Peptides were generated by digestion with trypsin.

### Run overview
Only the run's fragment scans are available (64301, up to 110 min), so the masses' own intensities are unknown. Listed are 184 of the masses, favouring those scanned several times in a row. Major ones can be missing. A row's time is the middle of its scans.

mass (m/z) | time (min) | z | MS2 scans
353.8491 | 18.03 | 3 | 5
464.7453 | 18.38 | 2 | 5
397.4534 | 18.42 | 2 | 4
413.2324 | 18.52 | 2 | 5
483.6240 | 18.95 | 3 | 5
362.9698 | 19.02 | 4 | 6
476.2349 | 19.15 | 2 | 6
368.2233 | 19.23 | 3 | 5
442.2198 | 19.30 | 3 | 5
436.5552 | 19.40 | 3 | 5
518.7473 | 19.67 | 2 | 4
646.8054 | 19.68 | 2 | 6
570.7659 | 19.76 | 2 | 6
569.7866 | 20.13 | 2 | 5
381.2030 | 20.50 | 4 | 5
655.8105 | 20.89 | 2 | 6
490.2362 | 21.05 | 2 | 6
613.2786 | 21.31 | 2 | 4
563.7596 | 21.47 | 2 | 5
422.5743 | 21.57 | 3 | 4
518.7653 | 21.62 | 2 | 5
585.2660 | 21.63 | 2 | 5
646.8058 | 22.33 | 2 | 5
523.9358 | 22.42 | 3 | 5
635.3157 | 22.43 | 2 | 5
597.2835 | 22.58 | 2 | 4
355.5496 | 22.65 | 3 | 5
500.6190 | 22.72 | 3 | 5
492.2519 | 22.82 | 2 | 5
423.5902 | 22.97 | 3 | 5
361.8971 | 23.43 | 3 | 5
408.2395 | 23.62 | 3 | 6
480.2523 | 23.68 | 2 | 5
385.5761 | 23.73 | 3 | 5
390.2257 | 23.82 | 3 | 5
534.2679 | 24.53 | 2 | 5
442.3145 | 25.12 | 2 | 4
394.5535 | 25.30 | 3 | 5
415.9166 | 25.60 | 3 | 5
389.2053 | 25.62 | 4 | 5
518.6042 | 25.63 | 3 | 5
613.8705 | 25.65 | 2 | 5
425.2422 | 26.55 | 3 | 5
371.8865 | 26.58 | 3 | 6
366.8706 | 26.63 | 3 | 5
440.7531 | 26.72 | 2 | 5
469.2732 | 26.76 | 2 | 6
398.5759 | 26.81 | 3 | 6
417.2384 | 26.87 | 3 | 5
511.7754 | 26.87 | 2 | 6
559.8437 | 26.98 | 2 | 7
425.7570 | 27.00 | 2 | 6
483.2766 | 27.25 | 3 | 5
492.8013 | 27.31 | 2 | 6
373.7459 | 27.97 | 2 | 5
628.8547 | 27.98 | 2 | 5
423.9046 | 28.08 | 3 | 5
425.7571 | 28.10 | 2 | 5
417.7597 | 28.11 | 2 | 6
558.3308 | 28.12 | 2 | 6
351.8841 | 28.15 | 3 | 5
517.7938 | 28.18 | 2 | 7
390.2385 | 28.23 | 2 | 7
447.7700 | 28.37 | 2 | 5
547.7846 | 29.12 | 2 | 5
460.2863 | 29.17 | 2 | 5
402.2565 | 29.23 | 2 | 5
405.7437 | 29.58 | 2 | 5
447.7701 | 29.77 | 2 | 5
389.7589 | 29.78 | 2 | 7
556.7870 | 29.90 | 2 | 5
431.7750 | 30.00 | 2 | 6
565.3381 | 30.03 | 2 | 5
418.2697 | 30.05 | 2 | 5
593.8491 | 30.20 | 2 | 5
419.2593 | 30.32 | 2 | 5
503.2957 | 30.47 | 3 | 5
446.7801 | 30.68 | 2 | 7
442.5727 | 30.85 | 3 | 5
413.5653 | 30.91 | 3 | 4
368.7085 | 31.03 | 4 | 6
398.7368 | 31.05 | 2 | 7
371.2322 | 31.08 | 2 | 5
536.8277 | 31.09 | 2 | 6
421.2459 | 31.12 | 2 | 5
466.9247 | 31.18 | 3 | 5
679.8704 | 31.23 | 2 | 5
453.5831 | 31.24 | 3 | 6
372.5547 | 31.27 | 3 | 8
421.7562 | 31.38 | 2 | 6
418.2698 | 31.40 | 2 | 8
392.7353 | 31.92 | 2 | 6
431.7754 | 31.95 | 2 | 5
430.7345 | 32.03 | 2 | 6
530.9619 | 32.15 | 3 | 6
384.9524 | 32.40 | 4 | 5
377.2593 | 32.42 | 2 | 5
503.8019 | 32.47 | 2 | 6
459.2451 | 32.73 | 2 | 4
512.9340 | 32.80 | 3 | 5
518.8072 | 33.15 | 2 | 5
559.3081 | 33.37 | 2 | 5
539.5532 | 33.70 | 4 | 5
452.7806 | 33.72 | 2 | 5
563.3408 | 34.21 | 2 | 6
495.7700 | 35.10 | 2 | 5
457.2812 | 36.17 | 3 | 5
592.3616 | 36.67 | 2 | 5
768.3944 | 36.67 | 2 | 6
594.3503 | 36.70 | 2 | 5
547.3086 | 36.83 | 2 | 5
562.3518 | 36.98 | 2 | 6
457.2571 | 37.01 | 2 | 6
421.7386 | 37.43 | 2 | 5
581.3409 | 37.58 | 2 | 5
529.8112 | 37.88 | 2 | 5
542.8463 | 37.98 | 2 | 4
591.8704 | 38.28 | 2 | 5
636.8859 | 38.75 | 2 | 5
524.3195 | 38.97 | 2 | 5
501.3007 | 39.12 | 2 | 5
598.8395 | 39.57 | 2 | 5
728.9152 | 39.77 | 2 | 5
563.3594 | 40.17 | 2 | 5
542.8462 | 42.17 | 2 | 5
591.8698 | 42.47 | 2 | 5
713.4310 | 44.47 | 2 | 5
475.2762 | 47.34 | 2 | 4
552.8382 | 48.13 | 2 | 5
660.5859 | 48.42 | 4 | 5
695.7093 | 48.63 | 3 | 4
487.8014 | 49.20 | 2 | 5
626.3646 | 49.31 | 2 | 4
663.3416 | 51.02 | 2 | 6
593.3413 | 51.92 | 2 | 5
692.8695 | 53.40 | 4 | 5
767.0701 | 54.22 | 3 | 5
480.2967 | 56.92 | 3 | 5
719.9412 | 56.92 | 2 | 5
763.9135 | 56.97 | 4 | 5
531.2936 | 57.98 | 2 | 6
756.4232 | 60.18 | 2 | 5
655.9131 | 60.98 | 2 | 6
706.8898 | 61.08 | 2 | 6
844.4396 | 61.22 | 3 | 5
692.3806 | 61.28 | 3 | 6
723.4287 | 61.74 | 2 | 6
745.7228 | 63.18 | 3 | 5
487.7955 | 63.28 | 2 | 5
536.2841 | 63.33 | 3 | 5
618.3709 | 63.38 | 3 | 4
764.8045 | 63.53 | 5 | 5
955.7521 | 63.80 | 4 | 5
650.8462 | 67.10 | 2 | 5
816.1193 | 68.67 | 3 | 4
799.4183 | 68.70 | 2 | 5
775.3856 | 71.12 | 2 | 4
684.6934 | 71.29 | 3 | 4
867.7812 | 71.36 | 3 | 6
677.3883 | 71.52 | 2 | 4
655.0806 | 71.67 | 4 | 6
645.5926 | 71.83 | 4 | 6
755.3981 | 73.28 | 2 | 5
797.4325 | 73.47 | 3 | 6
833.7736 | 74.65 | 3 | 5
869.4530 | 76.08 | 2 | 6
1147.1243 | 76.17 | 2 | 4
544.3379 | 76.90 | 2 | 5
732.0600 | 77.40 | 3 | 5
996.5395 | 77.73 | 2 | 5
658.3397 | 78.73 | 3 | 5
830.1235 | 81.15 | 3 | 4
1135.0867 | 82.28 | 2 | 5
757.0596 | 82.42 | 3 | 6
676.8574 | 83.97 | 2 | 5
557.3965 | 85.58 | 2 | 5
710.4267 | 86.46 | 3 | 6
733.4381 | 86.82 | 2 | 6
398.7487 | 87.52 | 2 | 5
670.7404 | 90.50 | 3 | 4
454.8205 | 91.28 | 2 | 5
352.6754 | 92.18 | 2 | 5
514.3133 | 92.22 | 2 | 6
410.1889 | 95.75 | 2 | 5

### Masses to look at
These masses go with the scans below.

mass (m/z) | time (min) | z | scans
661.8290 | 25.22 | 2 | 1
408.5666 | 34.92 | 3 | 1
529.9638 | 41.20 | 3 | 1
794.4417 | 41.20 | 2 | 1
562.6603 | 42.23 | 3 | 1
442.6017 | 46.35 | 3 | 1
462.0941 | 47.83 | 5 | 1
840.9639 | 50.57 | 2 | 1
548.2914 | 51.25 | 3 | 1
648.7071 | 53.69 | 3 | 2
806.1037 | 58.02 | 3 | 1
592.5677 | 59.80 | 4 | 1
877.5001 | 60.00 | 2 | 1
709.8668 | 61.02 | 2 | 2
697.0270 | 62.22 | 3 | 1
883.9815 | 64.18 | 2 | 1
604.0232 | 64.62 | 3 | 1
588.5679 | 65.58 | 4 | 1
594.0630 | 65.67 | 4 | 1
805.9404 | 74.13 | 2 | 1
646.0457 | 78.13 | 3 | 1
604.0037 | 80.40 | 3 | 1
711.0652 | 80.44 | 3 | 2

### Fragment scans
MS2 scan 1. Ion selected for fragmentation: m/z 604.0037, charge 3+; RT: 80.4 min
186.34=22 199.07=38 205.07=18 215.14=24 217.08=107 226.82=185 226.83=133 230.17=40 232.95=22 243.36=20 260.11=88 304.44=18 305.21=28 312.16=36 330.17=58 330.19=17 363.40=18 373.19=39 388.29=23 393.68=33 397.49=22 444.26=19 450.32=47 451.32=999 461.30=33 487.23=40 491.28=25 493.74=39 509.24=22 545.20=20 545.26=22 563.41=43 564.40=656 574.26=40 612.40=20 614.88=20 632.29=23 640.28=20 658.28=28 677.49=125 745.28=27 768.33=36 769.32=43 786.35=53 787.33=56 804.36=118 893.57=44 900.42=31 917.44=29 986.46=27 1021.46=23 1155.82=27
Peak identities:
199.07 → SE-H2O internal
217.08 → SE internal
260.11 → b2
305.21 → cleaved tag
312.16 → EIS-H2O internal
330.17 → EIS internal
373.19 → b3
451.32 → y1
487.23 → b4
564.40 → y2
574.26 → b5
658.28 → b6-NH3
677.49 → y3
786.35 → b7-H2O
787.33 → b7-NH3
804.36 → b7
893.57 → y5
900.42 → b8-NH3
917.44 → b8
986.46 → b9-H2O
Candidate: MQLNSTEISELIK[TMTpro], probability 99%

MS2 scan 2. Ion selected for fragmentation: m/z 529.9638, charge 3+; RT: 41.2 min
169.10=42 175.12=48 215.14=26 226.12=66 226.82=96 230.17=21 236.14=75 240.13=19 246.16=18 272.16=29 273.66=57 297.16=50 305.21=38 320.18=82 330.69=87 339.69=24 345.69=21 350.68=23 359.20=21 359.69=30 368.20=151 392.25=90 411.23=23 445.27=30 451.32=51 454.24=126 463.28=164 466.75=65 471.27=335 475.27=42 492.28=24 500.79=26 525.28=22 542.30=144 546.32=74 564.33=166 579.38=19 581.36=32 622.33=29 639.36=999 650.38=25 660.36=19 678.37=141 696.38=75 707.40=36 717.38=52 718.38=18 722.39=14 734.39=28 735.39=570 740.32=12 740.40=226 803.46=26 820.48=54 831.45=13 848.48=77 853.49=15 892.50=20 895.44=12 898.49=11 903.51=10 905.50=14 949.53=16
Peak identities:
169.10 → PA internal
175.12 → y1
215.14 → LT internal
226.12 → PQ internal
236.14 → y4 2+
246.16 → y2
272.16 → GLT internal
297.16 → APQ internal
305.21 → cleaved tag
320.18 → y6 2+
392.25 → b1
445.27 → b2-H2O
454.24 → y4-NH3
463.28 → b2
471.27 → y4
525.28 → y5-NH3
542.30 → y5
546.32 → b3-H2O
564.33 → b3
622.33 → y6-NH3
639.36 → y6
650.38 → a4
660.36 → b4-H2O
678.37 → b4
707.40 → a5
717.38 → b5-H2O
722.39 → y7-H2O
735.39 → b5
740.40 → y7
820.48 → a6
831.45 → b6-NH3
848.48 → b6
853.49 → y8
892.50 → y9-H2O
949.53 → b7
Candidate: [TMTpro]-SATNGLTPAPQAR, probability 99%

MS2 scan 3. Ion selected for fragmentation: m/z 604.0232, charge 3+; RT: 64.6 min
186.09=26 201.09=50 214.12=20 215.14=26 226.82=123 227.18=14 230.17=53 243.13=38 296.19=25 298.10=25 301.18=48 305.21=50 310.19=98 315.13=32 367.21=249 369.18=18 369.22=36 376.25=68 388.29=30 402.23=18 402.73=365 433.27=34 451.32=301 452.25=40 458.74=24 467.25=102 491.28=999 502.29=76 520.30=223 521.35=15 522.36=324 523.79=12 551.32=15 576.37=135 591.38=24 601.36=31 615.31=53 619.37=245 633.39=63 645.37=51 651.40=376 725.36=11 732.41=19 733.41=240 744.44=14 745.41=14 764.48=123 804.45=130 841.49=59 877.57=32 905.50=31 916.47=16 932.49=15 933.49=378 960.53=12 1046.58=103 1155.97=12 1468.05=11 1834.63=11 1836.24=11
Peak identities:
186.09 → NA internal
201.09 → AE internal
214.12 → VN internal
215.14 → EL-CO internal
227.18 → LI internal
243.13 → EL internal
305.21 → cleaved tag
315.13 → NAE internal
376.25 → b1
433.27 → b2
451.32 → y1
502.29 → b3-H2O
520.30 → b3
522.36 → y2
591.38 → a4
601.36 → b4-H2O
619.37 → b4
633.39 → y3-H2O
651.40 → y3
733.41 → b5
764.48 → y4
804.45 → b6
877.57 → y5
905.50 → a7
916.47 → b7-NH3
933.49 → b7
1046.58 → b8
Candidate: [TMTpro]-AGSVNAELIEAK[TMTpro], probability 99%

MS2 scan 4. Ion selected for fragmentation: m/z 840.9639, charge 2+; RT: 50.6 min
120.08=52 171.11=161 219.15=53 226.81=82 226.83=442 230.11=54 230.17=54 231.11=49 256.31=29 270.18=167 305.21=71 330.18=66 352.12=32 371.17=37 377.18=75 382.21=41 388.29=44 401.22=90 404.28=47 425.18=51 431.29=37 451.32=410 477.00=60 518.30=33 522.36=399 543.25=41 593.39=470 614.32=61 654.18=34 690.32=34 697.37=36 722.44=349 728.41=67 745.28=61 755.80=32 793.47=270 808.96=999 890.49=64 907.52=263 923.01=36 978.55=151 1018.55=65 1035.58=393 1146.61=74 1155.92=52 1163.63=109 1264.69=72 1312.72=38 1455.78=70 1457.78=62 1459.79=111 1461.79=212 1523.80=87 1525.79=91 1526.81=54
Peak identities:
120.08 → immonium F
171.11 → b2
230.11 → TQ internal
270.18 → b3
305.21 → cleaved tag
371.17 → QGAN internal
377.18 → FTQ internal
451.32 → y1
518.30 → b5
522.36 → y2
593.39 → y3
697.37 → y11-H2O 2+
722.44 → y4
793.47 → y5
890.49 → y6-NH3
907.52 → y6
978.55 → y7
1018.55 → y8-NH3
1035.58 → y8
1146.61 → y9-NH3
1163.63 → y9
1264.69 → y10
Candidate: VAVFTQGANAEAAK[TMTpro], probability 99%

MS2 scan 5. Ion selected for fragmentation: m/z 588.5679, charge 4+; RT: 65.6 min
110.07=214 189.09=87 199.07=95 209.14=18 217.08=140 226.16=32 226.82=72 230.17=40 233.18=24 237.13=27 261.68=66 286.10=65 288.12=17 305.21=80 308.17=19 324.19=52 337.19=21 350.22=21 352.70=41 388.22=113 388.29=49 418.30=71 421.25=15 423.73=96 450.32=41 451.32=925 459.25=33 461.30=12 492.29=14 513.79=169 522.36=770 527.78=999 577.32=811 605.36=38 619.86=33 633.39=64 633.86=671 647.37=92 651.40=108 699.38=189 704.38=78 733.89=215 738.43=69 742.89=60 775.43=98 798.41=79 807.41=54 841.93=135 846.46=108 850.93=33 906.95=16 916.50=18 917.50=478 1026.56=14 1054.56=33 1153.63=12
Peak identities:
110.07 → immonium H
189.09 → SE-CO internal
199.07 → SE-H2O internal
209.14 → HV-CO internal
217.08 → SE internal
226.16 → y1 2+
237.13 → HV internal
261.68 → y2 2+
288.12 → SEA internal
305.21 → cleaved tag
308.17 → AHV internal
350.22 → HVL internal
418.30 → b1
421.25 → AHVL internal
451.32 → y1
522.36 → y2
527.78 → b8 2+
577.32 → b9 2+
633.39 → y3-H2O
633.86 → b10 2+
647.37 → b3
651.40 → y3
699.38 → b11 2+
733.89 → b12-H2O 2+
738.43 → y4
742.89 → b12 2+
775.43 → b5
798.41 → b13-H2O 2+
807.41 → b13 2+
841.93 → b14-H2O 2+
846.46 → b6
850.93 → b14 2+
906.95 → b15-NH3 2+
917.50 → b7
1026.56 → a8
1054.56 → b8
1153.63 → b9
Candidate: [TMTpro]-INDGAAAHVLMSESEAK[TMTpro], probability 99%

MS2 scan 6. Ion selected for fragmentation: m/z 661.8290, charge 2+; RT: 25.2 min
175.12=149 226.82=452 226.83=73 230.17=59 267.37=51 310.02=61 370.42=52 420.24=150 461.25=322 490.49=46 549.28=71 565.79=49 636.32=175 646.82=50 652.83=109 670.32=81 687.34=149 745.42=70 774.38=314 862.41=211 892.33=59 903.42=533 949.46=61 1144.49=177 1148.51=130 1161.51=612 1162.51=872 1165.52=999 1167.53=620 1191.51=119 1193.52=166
Peak identities:
175.12 → y1
420.24 → b1
461.25 → y4
549.28 → b2
636.32 → b3
652.83 → precursor-H2O 2+
670.32 → y6-NH3
687.34 → y6
774.38 → y7
862.41 → b5
903.42 → y8
Candidate: [TMTpro]-DESPESQAR, probability 99%

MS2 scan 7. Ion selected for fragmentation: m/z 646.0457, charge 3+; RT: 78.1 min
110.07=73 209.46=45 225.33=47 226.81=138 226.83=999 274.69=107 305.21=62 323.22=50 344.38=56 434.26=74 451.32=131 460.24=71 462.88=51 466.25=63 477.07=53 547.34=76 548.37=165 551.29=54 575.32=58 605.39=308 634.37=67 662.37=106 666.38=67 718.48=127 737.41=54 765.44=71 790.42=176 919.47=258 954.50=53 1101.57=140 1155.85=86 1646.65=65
Peak identities:
274.69 → y2 2+
305.21 → cleaved tag
434.26 → b1
451.32 → y1
547.34 → b2
548.37 → y2
605.39 → y3
634.37 → a3
662.37 → b3
718.48 → y4
790.42 → b4
919.47 → b5
1101.57 → b7-H2O
Candidate: [TMTpro]-Q[Deamidated]IDQELSVLGPK[TMTpro], probability 99%

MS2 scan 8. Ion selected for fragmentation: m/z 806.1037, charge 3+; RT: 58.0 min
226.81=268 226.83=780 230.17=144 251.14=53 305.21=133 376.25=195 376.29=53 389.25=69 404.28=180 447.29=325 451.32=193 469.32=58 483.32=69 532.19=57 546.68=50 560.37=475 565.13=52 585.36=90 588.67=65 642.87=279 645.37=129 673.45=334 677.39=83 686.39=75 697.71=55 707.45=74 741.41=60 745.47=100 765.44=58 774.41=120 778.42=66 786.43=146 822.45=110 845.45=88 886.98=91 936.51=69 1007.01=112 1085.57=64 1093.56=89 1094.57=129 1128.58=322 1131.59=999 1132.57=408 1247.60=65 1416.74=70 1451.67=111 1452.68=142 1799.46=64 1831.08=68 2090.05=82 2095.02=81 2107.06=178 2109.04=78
Peak identities:
305.21 → cleaved tag
376.29 → a1
389.25 → y3
404.28 → b1
483.32 → b3 2+
585.36 → b5 2+
642.87 → b6 2+
645.37 → y5
677.39 → b7-H2O 2+
686.39 → b7 2+
774.41 → y6
786.43 → b9 2+
845.45 → y7
1007.01 → y15 2+
1132.57 → y10
1247.60 → y11
1451.67 → y13
1452.68 → y13 M+1
Candidate: [TMTpro]-VK[TMTpro]EGFDSAEAEQQLTR, probability 99%

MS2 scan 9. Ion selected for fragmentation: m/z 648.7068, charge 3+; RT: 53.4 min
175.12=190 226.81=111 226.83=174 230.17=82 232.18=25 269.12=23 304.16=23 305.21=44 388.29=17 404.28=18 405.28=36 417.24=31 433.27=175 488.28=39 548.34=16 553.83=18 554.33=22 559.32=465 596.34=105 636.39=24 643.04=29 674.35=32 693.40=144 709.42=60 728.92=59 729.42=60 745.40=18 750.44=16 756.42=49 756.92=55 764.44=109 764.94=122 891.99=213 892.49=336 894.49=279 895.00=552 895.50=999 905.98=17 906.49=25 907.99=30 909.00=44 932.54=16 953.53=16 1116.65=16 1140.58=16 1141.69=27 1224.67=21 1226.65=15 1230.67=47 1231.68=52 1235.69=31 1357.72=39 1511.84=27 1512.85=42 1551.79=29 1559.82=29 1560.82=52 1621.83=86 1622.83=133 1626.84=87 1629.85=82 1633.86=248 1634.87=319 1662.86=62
Peak identities:
175.12 → y1
304.16 → y2
305.21 → cleaved tag
405.28 → a1
417.24 → y3
433.27 → b1
488.28 → y4
553.83 → y7 2+
554.33 → y7 2+ M+1
559.32 → y5
596.34 → b2
643.04 → precursor-NH3 3+
674.35 → y6
693.40 → b6 2+
709.42 → b3
728.92 → b7 2+
729.42 → b7 2+ M+1
756.42 → y10 2+
756.92 → y10 2+ M+1
764.44 → b8 2+
764.94 → b8 2+ M+1
1235.69 → y8
1511.84 → y10
1512.85 → y10 M+1
Candidate: [TMTpro]-QYIEK[TMTpro]DAALER, probability 99%

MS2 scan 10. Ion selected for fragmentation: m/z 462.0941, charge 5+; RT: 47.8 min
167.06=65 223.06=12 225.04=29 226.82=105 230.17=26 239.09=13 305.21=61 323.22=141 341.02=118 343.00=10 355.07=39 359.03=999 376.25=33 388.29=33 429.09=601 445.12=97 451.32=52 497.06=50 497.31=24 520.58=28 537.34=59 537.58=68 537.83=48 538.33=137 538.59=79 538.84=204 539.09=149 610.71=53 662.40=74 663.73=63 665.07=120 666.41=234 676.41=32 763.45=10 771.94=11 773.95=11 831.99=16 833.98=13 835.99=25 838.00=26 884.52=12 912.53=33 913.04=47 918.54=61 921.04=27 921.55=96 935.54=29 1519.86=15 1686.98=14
Peak identities: nothing assigned
Candidate: unassigned

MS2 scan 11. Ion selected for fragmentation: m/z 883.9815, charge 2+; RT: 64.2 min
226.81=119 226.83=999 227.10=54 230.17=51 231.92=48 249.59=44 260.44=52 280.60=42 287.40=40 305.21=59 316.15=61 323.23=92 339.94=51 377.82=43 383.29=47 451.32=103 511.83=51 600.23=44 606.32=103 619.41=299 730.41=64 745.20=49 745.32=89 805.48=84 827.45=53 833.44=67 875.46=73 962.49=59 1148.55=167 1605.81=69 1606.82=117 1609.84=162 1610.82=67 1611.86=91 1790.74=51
Peak identities:
305.21 → cleaved tag
451.32 → y1
606.32 → b2
619.41 → y3
805.48 → y5
833.44 → b4
875.46 → precursor-NH3 2+
962.49 → b5
1148.55 → b7
Candidate: [TMTpro]-WDLNEGEPAK[TMTpro], probability 99%

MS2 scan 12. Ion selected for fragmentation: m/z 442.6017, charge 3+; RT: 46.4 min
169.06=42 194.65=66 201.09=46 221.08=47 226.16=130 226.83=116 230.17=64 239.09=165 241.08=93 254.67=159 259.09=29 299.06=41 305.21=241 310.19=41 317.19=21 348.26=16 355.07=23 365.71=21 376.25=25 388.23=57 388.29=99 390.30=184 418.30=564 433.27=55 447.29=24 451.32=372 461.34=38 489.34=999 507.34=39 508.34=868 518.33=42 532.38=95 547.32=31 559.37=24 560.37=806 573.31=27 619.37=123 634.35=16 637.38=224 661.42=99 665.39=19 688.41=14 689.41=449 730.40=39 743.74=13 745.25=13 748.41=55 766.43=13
Peak identities:
201.09 → AE internal
226.16 → y1 2+
241.08 → EE-H2O internal
254.67 → y2 2+
259.09 → EE internal
305.21 → cleaved tag
310.19 → y3-H2O 2+
390.30 → a1
418.30 → b1
451.32 → y1
461.34 → a2
489.34 → b2
508.34 → y2
532.38 → a3
560.37 → b3
619.37 → y3-H2O
637.38 → y3
661.42 → a4
689.41 → b4
748.41 → y4-H2O
766.43 → y4
Candidate: [TMTpro]-IAAEEGK[TMTpro], probability 95%

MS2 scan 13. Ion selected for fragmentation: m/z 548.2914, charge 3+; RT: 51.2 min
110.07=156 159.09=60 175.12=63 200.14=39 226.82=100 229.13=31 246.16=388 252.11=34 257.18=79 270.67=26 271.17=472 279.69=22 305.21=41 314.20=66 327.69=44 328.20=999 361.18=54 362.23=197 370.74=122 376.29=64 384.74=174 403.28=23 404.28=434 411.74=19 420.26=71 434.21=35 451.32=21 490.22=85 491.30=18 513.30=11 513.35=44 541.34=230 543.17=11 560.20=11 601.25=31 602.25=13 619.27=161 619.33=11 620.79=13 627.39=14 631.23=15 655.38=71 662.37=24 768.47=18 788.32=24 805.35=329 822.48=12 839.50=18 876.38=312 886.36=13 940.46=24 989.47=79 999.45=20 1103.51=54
Peak identities:
110.07 → immonium H
159.09 → immonium W
175.12 → y1
229.13 → y2-NH3
246.16 → y2
252.11 → HN internal
271.17 → b2 2+
305.21 → cleaved tag
328.20 → b3 2+
376.29 → a1
384.74 → b4 2+
404.28 → b1
411.74 → b5-NH3 2+
420.26 → b5 2+
513.30 → b6 2+
513.35 → a2
541.34 → b2
601.25 → y5-NH3
627.39 → a3
655.38 → b3
768.47 → b4
822.48 → b5-NH3
839.50 → b5
Candidate: [TMTpro]-VHNLAWEENAR, probability 99%

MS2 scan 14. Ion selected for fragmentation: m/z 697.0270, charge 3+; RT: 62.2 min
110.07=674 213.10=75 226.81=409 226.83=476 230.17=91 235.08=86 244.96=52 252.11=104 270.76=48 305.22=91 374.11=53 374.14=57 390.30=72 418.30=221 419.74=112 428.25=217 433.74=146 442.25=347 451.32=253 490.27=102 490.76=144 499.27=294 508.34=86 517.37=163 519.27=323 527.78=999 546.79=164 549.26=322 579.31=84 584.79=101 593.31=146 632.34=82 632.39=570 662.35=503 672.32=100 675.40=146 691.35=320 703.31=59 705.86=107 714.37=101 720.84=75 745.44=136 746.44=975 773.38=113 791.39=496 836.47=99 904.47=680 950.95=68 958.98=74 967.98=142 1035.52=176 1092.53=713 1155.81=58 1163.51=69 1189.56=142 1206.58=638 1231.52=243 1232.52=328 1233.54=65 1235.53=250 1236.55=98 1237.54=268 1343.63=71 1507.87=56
Peak identities:
110.07 → immonium H
252.11 → NH internal
305.22 → cleaved tag
390.30 → a1
418.30 → b1
433.74 → b5-NH3 2+
442.25 → b5 2+
490.27 → b6-H2O 2+
490.76 → b6-NH3 2+
499.27 → b6 2+
517.37 → b2
519.27 → b7-NH3 2+
527.78 → b7 2+
549.26 → y5
584.79 → b8-NH3 2+
593.31 → b8 2+
632.39 → b3
662.35 → y6
672.32 → y12 2+
691.35 → precursor-NH3 3+
705.86 → b10-NH3 2+
714.37 → b10 2+
746.44 → b4
773.38 → y7-H2O
791.39 → y7
904.47 → y8
1035.52 → y9
1092.53 → y10
1189.56 → y11-NH3
1206.58 → y11
1343.63 → y12
Candidate: [TMTpro]-IVDNHNGMLELGTSER, probability 99%

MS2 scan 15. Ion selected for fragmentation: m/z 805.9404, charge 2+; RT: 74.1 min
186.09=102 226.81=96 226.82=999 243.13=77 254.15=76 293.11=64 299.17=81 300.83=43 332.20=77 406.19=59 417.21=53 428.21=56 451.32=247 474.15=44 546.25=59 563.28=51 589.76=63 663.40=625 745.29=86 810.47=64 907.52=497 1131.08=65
Peak identities:
186.09 → b2
243.13 → IE internal
293.11 → EY internal
299.17 → b3
406.19 → IEY internal
428.21 → b4
451.32 → y1
663.40 → y3
810.47 → y4
907.52 → y5
Candidate: GQIEYIPFPDK[TMTpro], probability 99%

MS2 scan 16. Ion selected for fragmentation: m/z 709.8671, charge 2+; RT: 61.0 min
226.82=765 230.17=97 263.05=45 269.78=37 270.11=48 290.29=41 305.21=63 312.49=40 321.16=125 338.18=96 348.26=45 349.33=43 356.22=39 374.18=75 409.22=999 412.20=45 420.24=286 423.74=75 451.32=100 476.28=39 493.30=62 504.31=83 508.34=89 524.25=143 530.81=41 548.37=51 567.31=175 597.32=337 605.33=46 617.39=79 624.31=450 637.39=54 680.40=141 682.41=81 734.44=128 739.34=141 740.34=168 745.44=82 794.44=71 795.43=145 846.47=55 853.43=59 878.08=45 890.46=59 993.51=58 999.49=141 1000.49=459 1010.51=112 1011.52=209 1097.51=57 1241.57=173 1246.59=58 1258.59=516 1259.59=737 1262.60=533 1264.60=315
Peak identities:
305.21 → cleaved tag
321.16 → y2-NH3
338.18 → y2
409.22 → y3
420.24 → b1
524.25 → y4
567.31 → b2
680.40 → b3
739.34 → y6
794.44 → b4
999.49 → y8
1010.51 → b6
Candidate: [TMTpro]-DFLNTN[Deamidated]AYR, probability 50%; or [TMTpro]-DFLN[Deamidated]TNAYR, probability 45%

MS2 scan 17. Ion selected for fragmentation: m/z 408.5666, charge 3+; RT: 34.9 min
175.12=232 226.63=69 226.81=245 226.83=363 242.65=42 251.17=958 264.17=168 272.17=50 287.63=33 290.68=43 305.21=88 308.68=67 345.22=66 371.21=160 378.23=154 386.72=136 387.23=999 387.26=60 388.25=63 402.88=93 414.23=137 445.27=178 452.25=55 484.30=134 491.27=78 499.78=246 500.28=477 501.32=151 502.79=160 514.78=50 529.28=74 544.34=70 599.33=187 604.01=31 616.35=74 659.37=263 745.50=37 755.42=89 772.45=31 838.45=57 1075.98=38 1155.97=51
Peak identities:
175.12 → y1
242.65 → y4-NH3 2+
251.17 → y4 2+
305.21 → cleaved tag
308.68 → y5 2+
371.21 → y3-NH3
386.72 → y7 2+
387.23 → precursor-CH4SO 3+
388.25 → y3
402.88 → precursor-NH3 3+
445.27 → b2-CH4SO
452.25 → b1
484.30 → y4-NH3
491.27 → b2-H2O
501.32 → y4
544.34 → b3-CH4SO
599.33 → y5-NH3
616.35 → y5
659.37 → b4-CH4SO
755.42 → y7-NH3
772.45 → y7
Candidate: [TMTpro]-M[Oxidation]GVDLGRR, probability 99%

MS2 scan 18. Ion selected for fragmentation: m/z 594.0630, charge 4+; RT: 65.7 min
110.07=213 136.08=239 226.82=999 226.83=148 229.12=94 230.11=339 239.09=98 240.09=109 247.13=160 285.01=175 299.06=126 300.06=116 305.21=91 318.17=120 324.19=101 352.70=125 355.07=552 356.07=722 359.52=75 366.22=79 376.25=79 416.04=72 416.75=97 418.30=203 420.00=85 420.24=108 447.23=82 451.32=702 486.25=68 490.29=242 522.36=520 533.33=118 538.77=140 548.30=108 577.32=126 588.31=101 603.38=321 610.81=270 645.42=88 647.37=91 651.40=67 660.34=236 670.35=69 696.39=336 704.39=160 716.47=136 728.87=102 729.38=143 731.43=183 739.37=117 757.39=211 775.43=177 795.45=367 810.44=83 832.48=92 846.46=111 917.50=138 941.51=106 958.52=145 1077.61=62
Compared with scan 5, this peptide measures about 21.98 Da heavier. Shared peaks include scan 5's b3, b5, b6, b7, b9 2+, y1, y2 and y3.
Peak identities:
110.07 → immonium H
305.21 → cleaved tag
418.30 → b1
451.32 → y1
486.25 → y10 3+
522.36 → y2
577.32 → b9 2+
610.81 → y8 2+
647.37 → b3
651.40 → y3
660.34 → y9 2+
704.39 → b4
728.87 → y10 2+
729.38 → y10 2+ M+1
775.43 → b5
846.46 → b6
917.50 → b7
Candidate: [TMTpro]-INDGAAAHVLMSESEAK[TMTpro] plus a sodium ion in place of a proton (+21.982 Da), site not determined, probability 90%

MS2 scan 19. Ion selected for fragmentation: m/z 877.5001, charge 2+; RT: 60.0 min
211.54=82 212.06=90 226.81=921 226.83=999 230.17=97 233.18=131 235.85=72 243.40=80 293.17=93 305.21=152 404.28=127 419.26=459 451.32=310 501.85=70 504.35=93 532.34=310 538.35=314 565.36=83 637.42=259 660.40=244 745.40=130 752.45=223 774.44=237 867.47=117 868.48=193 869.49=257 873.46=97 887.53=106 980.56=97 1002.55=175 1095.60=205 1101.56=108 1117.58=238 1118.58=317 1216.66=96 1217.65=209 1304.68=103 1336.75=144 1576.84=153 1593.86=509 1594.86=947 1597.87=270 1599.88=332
Peak identities:
305.21 → cleaved tag
419.26 → b1
451.32 → y1
504.35 → a2
532.34 → b2
538.35 → y2
637.42 → y3
660.40 → b3
752.45 → y4
774.44 → b4
867.47 → y5
887.53 → b5
980.56 → y6
1002.55 → b6
1117.58 → b7
1118.58 → b7 M+1
Candidate: [TMTpro]-NLQNLDDVSK[TMTpro], probability 99%

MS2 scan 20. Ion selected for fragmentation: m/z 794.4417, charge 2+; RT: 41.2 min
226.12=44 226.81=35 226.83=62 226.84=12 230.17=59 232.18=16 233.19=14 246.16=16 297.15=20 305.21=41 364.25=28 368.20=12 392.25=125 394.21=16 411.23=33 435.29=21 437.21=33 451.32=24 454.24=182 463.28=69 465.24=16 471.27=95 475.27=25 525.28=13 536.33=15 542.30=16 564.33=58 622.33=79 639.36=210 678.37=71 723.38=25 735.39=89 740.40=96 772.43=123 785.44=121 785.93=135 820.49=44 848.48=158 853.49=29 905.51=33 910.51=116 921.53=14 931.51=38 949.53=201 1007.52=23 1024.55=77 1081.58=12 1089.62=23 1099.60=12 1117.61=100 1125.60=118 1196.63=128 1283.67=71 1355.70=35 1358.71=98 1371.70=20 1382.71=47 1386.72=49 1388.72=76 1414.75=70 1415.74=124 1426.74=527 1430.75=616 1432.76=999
The same neutral mass as scan 2, at another charge and at about the same time. The peaks in common include that scan's b6, b7, y2, y4, y5, y6, y7 and y8.
Peak identities:
226.12 → PQ internal
246.16 → y2
297.15 → APQ internal
305.21 → cleaved tag
364.25 → a1
392.25 → b1
394.21 → PAPQ internal
435.29 → a2
454.24 → y4-NH3
463.28 → b2
465.24 → PAPQA internal
471.27 → y4
525.28 → y5-NH3
536.33 → a3
542.30 → y5
564.33 → b3
622.33 → y6-NH3
639.36 → y6
678.37 → b4
723.38 → y7-NH3
735.39 → b5
740.40 → y7
785.44 → precursor-H2O 2+
785.93 → precursor-NH3 2+
820.49 → a6
848.48 → b6
853.49 → y8
910.51 → y9
921.53 → a7
931.51 → b7-H2O
949.53 → b7
1007.52 → y10-NH3
1024.55 → y10
1089.62 → a9
1099.60 → b9-H2O
1117.61 → b9
1125.60 → y11
1196.63 → y12
Candidate: [TMTpro]-SATNGLTPAPQAR, probability 99%

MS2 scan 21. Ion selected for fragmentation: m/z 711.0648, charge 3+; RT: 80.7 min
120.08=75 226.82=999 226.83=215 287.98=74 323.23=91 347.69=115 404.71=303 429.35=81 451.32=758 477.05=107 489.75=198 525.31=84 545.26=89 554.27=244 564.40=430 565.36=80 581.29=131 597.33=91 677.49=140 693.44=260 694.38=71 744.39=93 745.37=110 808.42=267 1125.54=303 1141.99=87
Against scan 1, the neutral mass is about 321.18 Da heavier. Shared peaks include scan 1's y1, y2 and y3. Moved by the same mass: that scan's b2 to 581.29, b3 to 694.38, b4 to 808.42, b7 to 1125.54.
Peak identities:
451.32 → y1
564.40 → y2
581.29 → b2
677.49 → y3
694.38 → b3
808.42 → b4
1125.54 → b7
Candidate: [TMTpro]-M[Oxidation]Q[Deamidated]LNSTEISELIK[TMTpro], probability 99%

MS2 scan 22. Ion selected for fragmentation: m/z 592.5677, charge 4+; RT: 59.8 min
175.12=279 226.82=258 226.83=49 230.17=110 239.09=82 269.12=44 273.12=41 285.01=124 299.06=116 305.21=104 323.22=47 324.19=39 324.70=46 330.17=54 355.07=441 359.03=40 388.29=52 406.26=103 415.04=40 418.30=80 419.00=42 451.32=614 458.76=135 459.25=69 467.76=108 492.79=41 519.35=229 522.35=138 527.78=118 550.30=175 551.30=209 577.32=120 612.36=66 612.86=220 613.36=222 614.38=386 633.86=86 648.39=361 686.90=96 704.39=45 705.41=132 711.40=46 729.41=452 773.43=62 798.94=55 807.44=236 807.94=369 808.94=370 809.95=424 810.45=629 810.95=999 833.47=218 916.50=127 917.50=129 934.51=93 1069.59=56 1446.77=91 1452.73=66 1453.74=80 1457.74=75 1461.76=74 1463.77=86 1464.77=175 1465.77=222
Compared with scan 5, the neutral mass is about 16.00 Da heavier. Recurring here: that scan's b1, b7, b8 2+, b9 2+, b10 2+, y1 and y2.
Peak identities:
305.21 → cleaved tag
418.30 → b1
451.32 → y1
522.35 → y2
527.78 → b8 2+
577.32 → b9 2+
633.86 → b10 2+
704.39 → b4
917.50 → b7
Candidate: [TMTpro]-INDGAAAHVLM[Oxidation]SESEAK[TMTpro], probability 90%

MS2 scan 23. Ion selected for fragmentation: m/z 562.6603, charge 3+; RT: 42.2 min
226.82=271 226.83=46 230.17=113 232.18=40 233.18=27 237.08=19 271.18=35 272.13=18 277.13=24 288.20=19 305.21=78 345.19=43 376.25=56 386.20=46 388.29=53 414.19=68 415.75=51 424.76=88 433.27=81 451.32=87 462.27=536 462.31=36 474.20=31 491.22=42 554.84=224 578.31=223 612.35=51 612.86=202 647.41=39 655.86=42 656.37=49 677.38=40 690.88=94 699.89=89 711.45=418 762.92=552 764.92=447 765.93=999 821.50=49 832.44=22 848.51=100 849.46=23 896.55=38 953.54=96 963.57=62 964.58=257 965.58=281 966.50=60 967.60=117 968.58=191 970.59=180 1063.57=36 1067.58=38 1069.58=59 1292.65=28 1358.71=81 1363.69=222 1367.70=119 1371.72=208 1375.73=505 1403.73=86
Peak identities:
271.18 → y2-NH3
288.20 → y2
305.21 → cleaved tag
376.25 → b1
462.27 → y4
554.84 → y7 2+
578.31 → b3
612.35 → y8 2+
612.86 → b6 2+
647.41 → DVK[TMTpro] internal
655.86 → y9 2+
656.37 → b7 2+
677.38 → b4
690.88 → b8-H2O 2+
699.89 → b8 2+
Candidate: [TMTpro]-ASDVK[TMTpro]DSSLR, probability 99%

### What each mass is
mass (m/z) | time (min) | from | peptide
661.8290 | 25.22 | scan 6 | [TMTpro]-DESPESQAR
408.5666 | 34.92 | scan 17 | [TMTpro]-M[Oxidation]GVDLGRR
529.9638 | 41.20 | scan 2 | [TMTpro]-SATNGLTPAPQAR
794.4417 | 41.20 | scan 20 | [TMTpro]-SATNGLTPAPQAR
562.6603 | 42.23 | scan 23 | [TMTpro]-ASDVK[TMTpro]DSSLR
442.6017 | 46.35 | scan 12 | [TMTpro]-IAAEEGK[TMTpro]
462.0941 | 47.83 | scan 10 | no label
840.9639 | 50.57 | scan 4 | VAVFTQGANAEAAK[TMTpro]
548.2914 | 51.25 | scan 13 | [TMTpro]-VHNLAWEENAR
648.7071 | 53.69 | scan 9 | [TMTpro]-QYIEK[TMTpro]DAALER
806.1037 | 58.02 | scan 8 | [TMTpro]-VK[TMTpro]EGFDSAEAEQQLTR
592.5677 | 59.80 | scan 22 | [TMTpro]-INDGAAAHVLM[Oxidation]SESEAK[TMTpro]
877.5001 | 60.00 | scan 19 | [TMTpro]-NLQNLDDVSK[TMTpro]
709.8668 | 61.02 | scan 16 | [TMTpro]-DFLNTN[Deamidated]AYR (site uncertain)
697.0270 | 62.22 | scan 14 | [TMTpro]-IVDNHNGMLELGTSER
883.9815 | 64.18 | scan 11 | [TMTpro]-WDLNEGEPAK[TMTpro]
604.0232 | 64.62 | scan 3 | [TMTpro]-AGSVNAELIEAK[TMTpro]
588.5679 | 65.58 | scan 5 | [TMTpro]-INDGAAAHVLMSESEAK[TMTpro]
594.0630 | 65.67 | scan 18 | [TMTpro]-INDGAAAHVLMSESEAK[TMTpro] plus a sodium ion in place of a proton (+21.982 Da), site not determined
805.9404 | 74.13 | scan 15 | GQIEYIPFPDK[TMTpro]
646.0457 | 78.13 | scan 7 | [TMTpro]-Q[Deamidated]IDQELSVLGPK[TMTpro]
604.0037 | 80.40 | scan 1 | MQLNSTEISELIK[TMTpro]
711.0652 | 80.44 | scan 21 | [TMTpro]-M[Oxidation]Q[Deamidated]LNSTEISELIK[TMTpro]